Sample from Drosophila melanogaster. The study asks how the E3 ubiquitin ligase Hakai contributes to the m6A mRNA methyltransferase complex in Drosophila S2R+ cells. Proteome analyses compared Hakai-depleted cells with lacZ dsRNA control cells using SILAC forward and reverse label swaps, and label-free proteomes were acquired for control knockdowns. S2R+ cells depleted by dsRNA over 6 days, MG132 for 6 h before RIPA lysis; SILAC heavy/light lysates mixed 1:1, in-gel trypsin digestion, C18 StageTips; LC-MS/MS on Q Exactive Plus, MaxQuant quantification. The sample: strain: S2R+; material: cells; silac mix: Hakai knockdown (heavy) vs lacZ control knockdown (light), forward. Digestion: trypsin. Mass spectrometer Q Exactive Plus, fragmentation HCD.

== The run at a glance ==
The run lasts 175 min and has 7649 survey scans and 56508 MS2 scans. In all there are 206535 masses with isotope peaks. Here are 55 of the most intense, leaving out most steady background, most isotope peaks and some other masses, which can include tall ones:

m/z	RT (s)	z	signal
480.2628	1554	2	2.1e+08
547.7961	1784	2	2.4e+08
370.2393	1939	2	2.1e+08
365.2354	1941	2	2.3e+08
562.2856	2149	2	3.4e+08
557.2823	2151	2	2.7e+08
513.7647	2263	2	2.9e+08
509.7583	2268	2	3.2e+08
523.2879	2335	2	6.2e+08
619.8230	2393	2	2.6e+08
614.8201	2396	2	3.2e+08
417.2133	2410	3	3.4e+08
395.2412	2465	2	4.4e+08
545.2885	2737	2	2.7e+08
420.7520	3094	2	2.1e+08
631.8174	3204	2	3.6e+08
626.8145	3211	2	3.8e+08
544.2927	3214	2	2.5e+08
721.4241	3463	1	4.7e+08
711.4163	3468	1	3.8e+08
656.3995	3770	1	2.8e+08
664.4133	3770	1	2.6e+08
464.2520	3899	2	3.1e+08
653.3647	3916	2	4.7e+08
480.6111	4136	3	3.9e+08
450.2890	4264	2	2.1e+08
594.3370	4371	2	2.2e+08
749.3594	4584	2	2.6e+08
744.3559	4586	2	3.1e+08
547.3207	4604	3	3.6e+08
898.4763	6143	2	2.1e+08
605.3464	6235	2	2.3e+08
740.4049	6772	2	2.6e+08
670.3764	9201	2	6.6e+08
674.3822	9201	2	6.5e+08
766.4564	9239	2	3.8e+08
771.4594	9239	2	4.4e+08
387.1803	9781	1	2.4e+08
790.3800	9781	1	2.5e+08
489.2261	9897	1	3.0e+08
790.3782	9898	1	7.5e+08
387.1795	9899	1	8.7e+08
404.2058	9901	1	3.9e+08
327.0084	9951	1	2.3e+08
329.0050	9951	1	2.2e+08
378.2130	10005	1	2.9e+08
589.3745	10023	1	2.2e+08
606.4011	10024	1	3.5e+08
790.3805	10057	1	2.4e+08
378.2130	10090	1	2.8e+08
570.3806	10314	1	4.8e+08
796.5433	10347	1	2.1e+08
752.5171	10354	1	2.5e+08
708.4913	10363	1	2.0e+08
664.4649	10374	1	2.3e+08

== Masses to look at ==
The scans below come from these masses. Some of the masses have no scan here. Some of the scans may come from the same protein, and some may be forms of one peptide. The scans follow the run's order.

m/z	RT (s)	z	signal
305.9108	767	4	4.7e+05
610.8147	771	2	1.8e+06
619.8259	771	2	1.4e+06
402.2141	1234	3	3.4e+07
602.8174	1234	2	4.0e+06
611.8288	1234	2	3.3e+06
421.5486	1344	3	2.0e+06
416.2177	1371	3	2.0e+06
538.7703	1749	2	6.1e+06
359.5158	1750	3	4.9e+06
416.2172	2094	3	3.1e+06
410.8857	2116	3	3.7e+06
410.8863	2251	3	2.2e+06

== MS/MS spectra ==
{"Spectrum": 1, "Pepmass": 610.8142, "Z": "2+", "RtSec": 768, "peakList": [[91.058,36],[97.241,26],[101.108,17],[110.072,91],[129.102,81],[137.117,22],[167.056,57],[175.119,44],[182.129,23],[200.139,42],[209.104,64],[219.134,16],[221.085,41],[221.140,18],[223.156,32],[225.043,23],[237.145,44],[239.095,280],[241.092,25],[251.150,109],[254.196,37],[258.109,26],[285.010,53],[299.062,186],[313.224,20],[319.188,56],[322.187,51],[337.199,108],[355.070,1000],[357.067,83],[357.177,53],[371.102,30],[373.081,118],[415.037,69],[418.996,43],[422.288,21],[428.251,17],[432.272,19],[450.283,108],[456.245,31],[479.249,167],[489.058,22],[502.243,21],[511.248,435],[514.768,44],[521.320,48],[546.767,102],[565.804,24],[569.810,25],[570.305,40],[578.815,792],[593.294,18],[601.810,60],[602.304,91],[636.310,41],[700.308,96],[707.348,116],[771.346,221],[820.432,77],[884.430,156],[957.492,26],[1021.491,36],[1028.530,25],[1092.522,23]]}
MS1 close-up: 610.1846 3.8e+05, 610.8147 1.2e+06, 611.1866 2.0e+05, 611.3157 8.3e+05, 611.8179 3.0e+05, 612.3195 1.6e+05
Identified fragments: 101.108 [a1+], 110.072 [imm(H)], 175.119 [y1+], 182.129 [b2-H2O+], 200.139 [b2+], 319.188 [b3-H2O+], 322.187 [internal AHL], 337.199 [b3+], 422.288 [a4+], 432.272 [b4-H2O+], 450.283 [b4+], 479.249 [y8-CH4SO++], 502.243 [y8-H2O++], 511.248 [y8++], 514.768 [y9-CH4SO++], 521.320 [b5+], 546.767 [y9++], 578.815 [precursor-CH4SO++], 601.810 [precursor-H2O++], 602.304 [precursor-NH3++], 636.310 [y5-CH4SO+], 700.308 [y5+], 707.348 [y6-CH4SO+], 771.346 [y6+], 820.432 [y7-CH4SO+], 884.430 [y7+], 957.492 [y8-CH4SO+], 1021.491 [y8+], 1028.530 [y9-CH4SO+], 1092.522 [y9+]
Peptide candidates: {"KAHLASQYM(ox)R": 0.99}
Source protein: Polyadenylate-binding protein (pAbp, P21187)

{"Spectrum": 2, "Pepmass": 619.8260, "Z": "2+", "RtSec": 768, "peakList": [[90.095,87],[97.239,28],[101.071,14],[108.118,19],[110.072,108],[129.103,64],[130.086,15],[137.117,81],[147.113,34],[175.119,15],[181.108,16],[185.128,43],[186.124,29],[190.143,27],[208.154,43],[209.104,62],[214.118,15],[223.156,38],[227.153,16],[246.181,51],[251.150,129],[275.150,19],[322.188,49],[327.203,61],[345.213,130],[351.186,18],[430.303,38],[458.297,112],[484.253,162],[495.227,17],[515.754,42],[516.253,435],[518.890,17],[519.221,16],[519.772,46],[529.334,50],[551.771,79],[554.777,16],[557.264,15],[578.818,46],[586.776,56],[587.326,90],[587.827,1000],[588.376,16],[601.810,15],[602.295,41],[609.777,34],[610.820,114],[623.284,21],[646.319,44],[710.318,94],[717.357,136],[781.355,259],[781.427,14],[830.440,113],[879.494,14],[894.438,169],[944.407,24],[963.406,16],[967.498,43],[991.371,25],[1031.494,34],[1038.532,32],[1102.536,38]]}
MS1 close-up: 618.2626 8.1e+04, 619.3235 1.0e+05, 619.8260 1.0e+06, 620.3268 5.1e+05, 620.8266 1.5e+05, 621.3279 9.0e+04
Identified fragments: 101.071 [imm(Q)], 110.072 [imm(H)], 185.128 [y1+], 190.143 [b2-H2O+], 208.154 [b2+], 322.188 [internal AHL], 327.203 [b3-H2O+], 345.213 [b3+], 430.303 [a4+], 458.297 [b4+], 484.253 [y8-CH4SO++], 495.227 [y3+], 516.253 [y8++], 519.772 [y9-CH4SO++], 529.334 [b5+], 551.771 [y9++], 587.827 [precursor-CH4SO++], 610.820 [precursor-H2O++], 623.284 [y4+], 646.319 [y5-CH4SO+], 710.318 [y5+], 717.357 [y6-CH4SO+], 781.355 [y6+], 830.440 [y7-CH4SO+], 894.438 [y7+], 967.498 [y8-CH4SO+], 1031.494 [y8+], 1038.532 [y9-CH4SO+], 1102.536 [y9+]
Peptide candidates: {"K(+8)AHLASQYM(ox)R(+10)": 0.99}
Source protein: Polyadenylate-binding protein (pAbp, P21187)

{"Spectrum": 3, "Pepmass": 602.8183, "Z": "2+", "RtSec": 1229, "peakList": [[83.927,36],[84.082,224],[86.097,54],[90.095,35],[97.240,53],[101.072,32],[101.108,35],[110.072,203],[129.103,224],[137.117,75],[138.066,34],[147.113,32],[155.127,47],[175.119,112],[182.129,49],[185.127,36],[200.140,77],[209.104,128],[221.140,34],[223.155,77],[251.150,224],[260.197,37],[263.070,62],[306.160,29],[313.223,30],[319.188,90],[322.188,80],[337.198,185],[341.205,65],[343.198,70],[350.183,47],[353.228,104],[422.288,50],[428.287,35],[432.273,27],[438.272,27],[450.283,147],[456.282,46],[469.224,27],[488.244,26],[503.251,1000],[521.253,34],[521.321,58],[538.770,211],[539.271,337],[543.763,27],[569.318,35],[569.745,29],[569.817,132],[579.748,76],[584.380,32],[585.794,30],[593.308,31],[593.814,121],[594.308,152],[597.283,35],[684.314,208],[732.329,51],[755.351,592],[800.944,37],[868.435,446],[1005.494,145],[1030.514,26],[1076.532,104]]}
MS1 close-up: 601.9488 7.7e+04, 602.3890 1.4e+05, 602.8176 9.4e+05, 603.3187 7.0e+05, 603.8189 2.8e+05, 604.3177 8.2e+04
Against scan 1, the neutral mass is about 15.99 Da lighter. Recurring here: that scan's b2+, b3+, b4+, b5+ and y1+. Shifted by that mass, divided by the ion's charge: that scan's y5+ to 684.314, y6+ to 755.351, y7+ to 868.435, y8+ to 1005.494, y8++ to 503.251.
Identified fragments: 84.082 [imm(K-NH3)], 86.097 [imm(L/I)], 101.072 [imm(Q)], 101.108 [a1+], 110.072 [imm(H)], 175.119 [y1+], 182.129 [b2-H2O+], 185.127 [internal LA], 200.140 [b2+], 209.104 [internal AH], 223.155 [internal HL-CO], 251.150 [internal HL], 306.160 [y2+], 319.188 [b3-H2O+], 322.188 [internal AHL], 337.198 [b3+], 422.288 [a4+], 432.273 [b4-H2O+], 450.283 [b4+], 469.224 [y3+], 503.251 [y8++], 521.321 [b5+], 538.770 [y9++], 593.814 [precursor-H2O++], 594.308 [precursor-NH3++], 597.283 [y4+], 684.314 [y5+], 755.351 [y6+], 868.435 [y7+], 1005.494 [y8+], 1030.514 [b9+], 1076.532 [y9+]
Peptide candidates: {"KAHLASQYMR": 0.99}
Source protein: Polyadenylate-binding protein (pAbp, P21187)

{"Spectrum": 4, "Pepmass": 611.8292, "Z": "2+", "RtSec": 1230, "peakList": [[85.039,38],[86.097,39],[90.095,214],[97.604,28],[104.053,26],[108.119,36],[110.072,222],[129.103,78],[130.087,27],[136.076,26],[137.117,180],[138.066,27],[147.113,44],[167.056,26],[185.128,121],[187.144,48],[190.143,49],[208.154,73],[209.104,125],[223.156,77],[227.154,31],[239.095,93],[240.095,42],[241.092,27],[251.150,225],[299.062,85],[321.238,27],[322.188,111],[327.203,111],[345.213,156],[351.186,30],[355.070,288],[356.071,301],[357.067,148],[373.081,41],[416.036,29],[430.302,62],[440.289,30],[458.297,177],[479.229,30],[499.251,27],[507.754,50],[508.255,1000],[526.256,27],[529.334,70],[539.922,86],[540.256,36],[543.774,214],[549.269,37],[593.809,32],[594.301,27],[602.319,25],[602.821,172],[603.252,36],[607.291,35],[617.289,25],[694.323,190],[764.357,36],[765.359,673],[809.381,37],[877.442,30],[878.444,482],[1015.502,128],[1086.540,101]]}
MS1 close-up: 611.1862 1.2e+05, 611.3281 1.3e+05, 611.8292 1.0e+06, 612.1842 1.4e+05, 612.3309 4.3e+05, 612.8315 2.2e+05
Compared with scan 2, this peptide measures about 15.99 Da lighter. Recurring here: that scan's b2+, b3+, b4+, b5+ and y1+. Shifted by that mass: scan 2's y3+ to 479.229, y4+ to 607.291, y5+ to 694.323, y6+ to 765.359, y7+ to 878.444.
Identified fragments: 86.097 [imm(L/I)], 104.053 [imm(M)], 110.072 [imm(H)], 136.076 [imm(Y)], 185.128 [y1+], 190.143 [b2-H2O+], 208.154 [b2+], 209.104 [internal AH], 223.156 [internal HL-CO], 251.150 [internal HL], 322.188 [internal AHL], 327.203 [b3-H2O+], 345.213 [b3+], 430.302 [a4+], 440.289 [b4-H2O+], 458.297 [b4+], 479.229 [y3+], 499.251 [y8-H2O++], 508.255 [y8++], 529.334 [b5+], 543.774 [y9++], 602.821 [precursor-H2O++], 607.291 [y4+], 694.323 [y5+], 765.359 [y6+], 878.444 [y7+], 1015.502 [y8+], 1086.540 [y9+]
Peptide candidates: {"K(+8)AHLASQYMR(+10)": 0.99}
Source protein: Polyadenylate-binding protein (pAbp, P21187)

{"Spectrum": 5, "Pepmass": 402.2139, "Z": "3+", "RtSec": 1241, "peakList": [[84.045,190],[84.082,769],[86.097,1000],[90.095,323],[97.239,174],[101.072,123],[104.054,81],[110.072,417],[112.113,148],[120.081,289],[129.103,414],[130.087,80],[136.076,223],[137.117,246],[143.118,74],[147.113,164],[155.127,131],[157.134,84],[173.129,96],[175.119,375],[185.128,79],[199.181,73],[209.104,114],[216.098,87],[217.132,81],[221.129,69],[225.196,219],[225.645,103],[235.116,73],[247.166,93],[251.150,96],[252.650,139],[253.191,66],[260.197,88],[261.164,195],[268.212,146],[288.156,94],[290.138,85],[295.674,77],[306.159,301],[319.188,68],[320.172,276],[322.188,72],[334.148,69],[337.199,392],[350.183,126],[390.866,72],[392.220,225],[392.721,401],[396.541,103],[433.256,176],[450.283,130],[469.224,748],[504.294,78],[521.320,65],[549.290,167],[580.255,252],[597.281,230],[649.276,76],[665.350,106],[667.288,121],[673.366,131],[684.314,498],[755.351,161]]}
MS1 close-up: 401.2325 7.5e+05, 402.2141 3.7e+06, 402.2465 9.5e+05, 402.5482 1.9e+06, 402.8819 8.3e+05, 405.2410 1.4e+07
The same neutral mass as scan 3, in a different charge state and at about the same time. Recurring here: that scan's b4+, b5+, y1+, y2+, y3+, y4+, y5+ and y6+.
Identified fragments: 84.045 [imm(Q-NH3)], 84.082 [imm(K-NH3)], 86.097 [imm(L/I)], 101.072 [imm(Q)], 104.054 [imm(M)], 110.072 [imm(H)], 136.076 [imm(Y)], 157.134 [internal LA-CO], 175.119 [y1+], 185.128 [internal LA], 209.104 [internal AH], 216.098 [internal SQ], 217.132 [b4-NH3++], 225.645 [b4++], 235.116 [y3++], 251.150 [internal HL], 252.650 [b5-NH3++], 261.164 [b5++], 295.674 [b6-H2O++], 306.159 [y2+], 319.188 [b3-H2O+], 320.172 [b3-NH3+], 322.188 [internal AHL], 334.148 [y5-NH3++], 337.199 [b3+], 396.541 [precursor-NH3+++], 433.256 [b4-NH3+], 450.283 [b4+], 469.224 [y3+], 504.294 [b5-NH3+], 521.320 [b5+], 580.255 [y4-NH3+], 597.281 [y4+], 667.288 [y5-NH3+], 684.314 [y5+], 755.351 [y6+]
Peptide candidates: {"KAHLASQYMR": 0.99}
Source protein: Polyadenylate-binding protein (pAbp, P21187)

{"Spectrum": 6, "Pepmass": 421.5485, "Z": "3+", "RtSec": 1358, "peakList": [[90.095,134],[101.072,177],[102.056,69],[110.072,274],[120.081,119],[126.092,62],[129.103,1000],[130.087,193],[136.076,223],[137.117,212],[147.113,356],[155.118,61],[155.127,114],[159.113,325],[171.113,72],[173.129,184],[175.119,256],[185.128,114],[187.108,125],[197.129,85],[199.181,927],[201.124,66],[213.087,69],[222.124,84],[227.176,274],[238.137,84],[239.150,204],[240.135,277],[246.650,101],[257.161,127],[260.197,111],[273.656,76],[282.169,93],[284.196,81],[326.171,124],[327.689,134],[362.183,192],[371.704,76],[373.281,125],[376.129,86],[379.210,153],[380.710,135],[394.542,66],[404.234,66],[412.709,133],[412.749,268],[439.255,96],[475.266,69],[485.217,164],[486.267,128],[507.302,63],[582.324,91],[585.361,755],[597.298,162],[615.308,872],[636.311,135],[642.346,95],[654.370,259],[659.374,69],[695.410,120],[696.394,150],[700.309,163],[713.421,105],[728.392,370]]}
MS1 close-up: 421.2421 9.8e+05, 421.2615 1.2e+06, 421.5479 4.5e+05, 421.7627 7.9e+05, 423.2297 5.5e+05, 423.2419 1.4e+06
Relative to scan 1, the neutral mass is about 42.01 Da heavier. Shared peaks include scan 1's y1+ and y5+. Shifted by that mass: scan 1's b3+ to 379.210.
Identified fragments: 101.072 [imm(Q)], 110.072 [imm(H)], 136.076 [imm(Y)], 171.113 [b1+], 175.119 [y1+], 238.137 [b4-NH3++], 246.650 [b4++], 273.656 [b5-NH3++], 282.169 [b5++], 362.183 [b3-NH3+], 379.210 [b3+], 380.710 [b7-H2O++], 475.266 [b4-NH3+], 485.217 [y3+], 636.311 [y5-CH4SO+], 700.309 [y5+]
Peptide candidates: {"(ac)-KAHLASQYM(ox)R": 0.50}
Source protein: Polyadenylate-binding protein (pAbp, P21187), if the peptide is right

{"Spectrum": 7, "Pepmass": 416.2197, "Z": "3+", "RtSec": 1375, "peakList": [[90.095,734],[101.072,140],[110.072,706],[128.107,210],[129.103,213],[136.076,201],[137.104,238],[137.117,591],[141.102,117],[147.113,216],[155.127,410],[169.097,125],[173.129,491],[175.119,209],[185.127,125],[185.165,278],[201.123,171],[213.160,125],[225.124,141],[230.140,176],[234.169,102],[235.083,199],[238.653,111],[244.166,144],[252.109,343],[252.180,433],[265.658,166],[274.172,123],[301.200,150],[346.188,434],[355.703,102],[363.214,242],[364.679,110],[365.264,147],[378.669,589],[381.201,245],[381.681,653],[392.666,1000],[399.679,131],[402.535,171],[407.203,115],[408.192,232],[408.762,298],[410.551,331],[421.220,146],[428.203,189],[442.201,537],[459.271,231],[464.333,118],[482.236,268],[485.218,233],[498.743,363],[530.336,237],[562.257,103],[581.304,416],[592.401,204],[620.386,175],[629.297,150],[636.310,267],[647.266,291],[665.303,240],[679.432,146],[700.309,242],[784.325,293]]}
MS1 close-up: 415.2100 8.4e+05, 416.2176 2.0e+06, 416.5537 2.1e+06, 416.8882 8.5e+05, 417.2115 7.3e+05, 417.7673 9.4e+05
Identified fragments: -
Peptide candidates: no reliable match

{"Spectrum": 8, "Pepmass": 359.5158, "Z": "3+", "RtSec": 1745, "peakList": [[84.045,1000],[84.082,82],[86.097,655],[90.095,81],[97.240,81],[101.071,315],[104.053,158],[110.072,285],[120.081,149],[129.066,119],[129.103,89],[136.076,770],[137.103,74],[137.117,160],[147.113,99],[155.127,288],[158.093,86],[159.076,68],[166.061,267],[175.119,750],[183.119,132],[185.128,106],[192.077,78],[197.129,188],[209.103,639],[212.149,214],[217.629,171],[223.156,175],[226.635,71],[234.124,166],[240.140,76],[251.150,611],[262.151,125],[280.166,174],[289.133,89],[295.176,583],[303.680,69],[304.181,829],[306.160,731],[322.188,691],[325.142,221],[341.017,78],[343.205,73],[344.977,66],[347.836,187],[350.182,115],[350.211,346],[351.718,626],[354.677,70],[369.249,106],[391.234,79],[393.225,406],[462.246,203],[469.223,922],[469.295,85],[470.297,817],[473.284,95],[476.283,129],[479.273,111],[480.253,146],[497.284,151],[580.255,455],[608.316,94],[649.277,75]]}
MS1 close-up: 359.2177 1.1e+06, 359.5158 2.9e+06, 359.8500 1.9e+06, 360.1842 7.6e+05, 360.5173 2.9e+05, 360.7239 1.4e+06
Against scan 5, this peptide measures about 128.09 Da lighter. The peaks in common include that scan's y1+, y2+ and y3+. Moved by the same mass: that scan's b3+ to 209.103 (b2+ here), b4+ to 322.188 (b3+ here), b5+ to 393.225 (b4+ here).
Identified fragments: 84.045 [imm(Q-NH3)], 86.097 [imm(L/I)], 101.071 [imm(Q)], 104.053 [imm(M)], 110.072 [imm(H)], 136.076 [imm(Y)], 158.093 [y1-NH3+], 159.076 [internal AS], 175.119 [y1+], 185.128 [internal LA], 209.103 [b2+], 223.156 [internal HL-CO], 251.150 [internal HL], 289.133 [y2-NH3+], 306.160 [y2+], 322.188 [b3+], 393.225 [b4+], 462.246 [b5-H2O+], 469.223 [y3+], 480.253 [b5+], 580.255 [y4-NH3+], 608.316 [b6+]
Peptide candidates: {"AHLASQYMR": 0.99}
Source protein: Polyadenylate-binding protein (pAbp, P21187)

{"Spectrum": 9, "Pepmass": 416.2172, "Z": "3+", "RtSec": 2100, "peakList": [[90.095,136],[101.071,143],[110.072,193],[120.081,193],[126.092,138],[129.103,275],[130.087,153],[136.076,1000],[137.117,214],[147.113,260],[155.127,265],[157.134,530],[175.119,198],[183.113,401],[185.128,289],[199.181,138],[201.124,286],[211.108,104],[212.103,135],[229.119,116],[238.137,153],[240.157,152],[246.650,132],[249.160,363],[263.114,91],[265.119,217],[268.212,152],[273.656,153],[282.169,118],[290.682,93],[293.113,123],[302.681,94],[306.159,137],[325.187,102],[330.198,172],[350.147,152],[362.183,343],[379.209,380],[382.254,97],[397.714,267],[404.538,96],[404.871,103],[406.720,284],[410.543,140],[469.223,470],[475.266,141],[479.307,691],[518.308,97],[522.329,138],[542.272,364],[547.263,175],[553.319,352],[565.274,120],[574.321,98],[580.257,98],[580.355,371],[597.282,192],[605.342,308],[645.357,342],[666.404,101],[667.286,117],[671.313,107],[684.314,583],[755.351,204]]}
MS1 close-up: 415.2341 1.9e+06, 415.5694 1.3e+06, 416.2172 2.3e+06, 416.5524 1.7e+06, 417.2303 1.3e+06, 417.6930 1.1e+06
Relative to scan 3, the neutral mass is about 42.01 Da heavier. Recurring here: scan 3's y1+, y2+, y3+, y4+, y5+ and y6+. Moved by the same mass: that scan's b3+ to 379.209.
Identified fragments: 101.071 [imm(Q)], 110.072 [imm(H)], 136.076 [imm(Y)], 175.119 [y1+], 238.137 [b4-NH3++], 246.650 [b4++], 273.656 [b5-NH3++], 282.169 [b5++], 306.159 [y2+], 362.183 [b3-NH3+], 379.209 [b3+], 410.543 [precursor-NH3+++], 469.223 [y3+], 475.266 [b4-NH3+], 580.257 [y4-NH3+], 597.282 [y4+], 667.286 [y5-NH3+], 684.314 [y5+], 755.351 [y6+]
Peptide candidates: {"(ac)-KAHLASQYMR": 0.60}
Source protein: Polyadenylate-binding protein (pAbp, P21187), if the peptide is right

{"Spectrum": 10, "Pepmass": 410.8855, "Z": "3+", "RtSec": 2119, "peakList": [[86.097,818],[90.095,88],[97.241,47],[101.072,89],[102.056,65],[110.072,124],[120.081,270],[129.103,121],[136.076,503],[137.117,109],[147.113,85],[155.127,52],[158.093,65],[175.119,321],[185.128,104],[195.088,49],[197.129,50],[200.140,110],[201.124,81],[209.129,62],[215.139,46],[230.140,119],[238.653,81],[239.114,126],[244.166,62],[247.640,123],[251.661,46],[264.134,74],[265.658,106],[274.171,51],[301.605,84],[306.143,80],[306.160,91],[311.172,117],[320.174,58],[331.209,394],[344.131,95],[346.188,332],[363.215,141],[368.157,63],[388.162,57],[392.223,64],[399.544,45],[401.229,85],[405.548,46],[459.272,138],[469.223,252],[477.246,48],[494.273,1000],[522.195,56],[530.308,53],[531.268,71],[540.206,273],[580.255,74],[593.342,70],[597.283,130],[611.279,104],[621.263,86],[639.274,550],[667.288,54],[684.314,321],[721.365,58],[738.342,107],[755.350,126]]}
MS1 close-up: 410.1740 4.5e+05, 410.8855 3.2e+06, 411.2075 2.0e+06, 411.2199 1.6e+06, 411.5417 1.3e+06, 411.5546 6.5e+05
Against scan 3, this peptide measures about 26.01 Da heavier. The peaks in common include that scan's y1+, y2+, y3+, y4+, y5+ and y6+. Moved by the same mass: scan 3's b3+ to 363.215.
Identified fragments: 86.097 [imm(L/I)], 101.072 [imm(Q)], 110.072 [imm(H)], 136.076 [imm(Y)], 158.093 [y1-NH3+], 175.119 [y1+], 185.128 [internal LA], 209.129 [b2-NH3+], 230.140 [b4-NH3++], 238.653 [b4++], 265.658 [b5-NH3++], 274.171 [b5++], 306.160 [y2+], 346.188 [b3-NH3+], 363.215 [b3+], 459.272 [b4-NH3+], 469.223 [y3+], 530.308 [b5-NH3+], 580.255 [y4-NH3+], 597.283 [y4+], 667.288 [y5-NH3+], 684.314 [y5+], 755.350 [y6+]
Peptide candidates: {"(+26)-KAHLASQYMR": 0.60}
Source protein: Polyadenylate-binding protein (pAbp, P21187), if the peptide is right

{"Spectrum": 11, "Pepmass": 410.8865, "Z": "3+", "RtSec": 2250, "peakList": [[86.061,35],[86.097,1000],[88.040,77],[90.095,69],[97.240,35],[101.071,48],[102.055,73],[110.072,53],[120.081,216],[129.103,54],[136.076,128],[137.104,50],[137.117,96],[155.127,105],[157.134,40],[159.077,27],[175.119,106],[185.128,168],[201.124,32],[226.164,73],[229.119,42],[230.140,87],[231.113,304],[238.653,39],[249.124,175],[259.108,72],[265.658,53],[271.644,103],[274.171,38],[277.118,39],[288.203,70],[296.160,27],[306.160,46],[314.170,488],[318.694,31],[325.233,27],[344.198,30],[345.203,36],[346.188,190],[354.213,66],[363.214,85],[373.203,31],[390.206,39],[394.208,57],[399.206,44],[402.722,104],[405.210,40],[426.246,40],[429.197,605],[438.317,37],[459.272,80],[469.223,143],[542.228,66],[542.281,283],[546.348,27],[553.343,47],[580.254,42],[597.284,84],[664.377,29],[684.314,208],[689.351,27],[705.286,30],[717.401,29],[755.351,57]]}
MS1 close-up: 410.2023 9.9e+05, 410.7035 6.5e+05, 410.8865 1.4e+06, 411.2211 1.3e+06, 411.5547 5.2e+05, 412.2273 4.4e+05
Identified fragments: 86.097 [imm(L/I)], 101.071 [imm(Q)], 110.072 [imm(H)], 136.076 [imm(Y)], 175.119 [y1+], 230.140 [b4-NH3++], 238.653 [b4++], 265.658 [b5-NH3++], 274.171 [b5++], 306.160 [y2+], 345.203 [b3-H2O+], 346.188 [b3-NH3+], 363.214 [b3+], 373.203 [b7-NH3++], 405.210 [precursor-NH3+++], 459.272 [b4-NH3+], 469.223 [y3+], 580.254 [y4-NH3+], 597.284 [y4+], 684.314 [y5+], 755.351 [y6+]
Peptide candidates: {"(+26)-KAHLASQYMR": 0.25}
Source protein: Polyadenylate-binding protein (pAbp, P21187), if the peptide is right

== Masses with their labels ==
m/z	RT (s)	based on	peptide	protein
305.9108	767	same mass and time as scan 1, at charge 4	KAHLASQYM(ox)R	pAbp
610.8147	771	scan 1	KAHLASQYM(ox)R	pAbp
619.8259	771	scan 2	K(+8)AHLASQYM(ox)R(+10)	pAbp
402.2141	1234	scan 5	KAHLASQYMR	pAbp
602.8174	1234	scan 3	KAHLASQYMR	pAbp
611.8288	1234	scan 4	K(+8)AHLASQYMR(+10)	pAbp
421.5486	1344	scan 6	(ac)-KAHLASQYM(ox)R (uncertain)	pAbp, if the peptide is right
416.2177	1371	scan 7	no label	-
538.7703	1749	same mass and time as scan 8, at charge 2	AHLASQYMR	pAbp
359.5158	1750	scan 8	AHLASQYMR	pAbp
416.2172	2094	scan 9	(ac)-KAHLASQYMR (uncertain)	pAbp, if the peptide is right
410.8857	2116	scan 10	(+26)-KAHLASQYMR (uncertain)	pAbp, if the peptide is right
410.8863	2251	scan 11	(+26)-KAHLASQYMR (only a guess)	pAbp, if the peptide is right

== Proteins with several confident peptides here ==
- Scans 1, 2, 3, 4, 5 and 8: 2 peptides of Polyadenylate-binding protein (pAbp, P21187). These scans cover residues 369-378 of its 634 residues. Scans 6, 9, 10 and 11 may belong here too.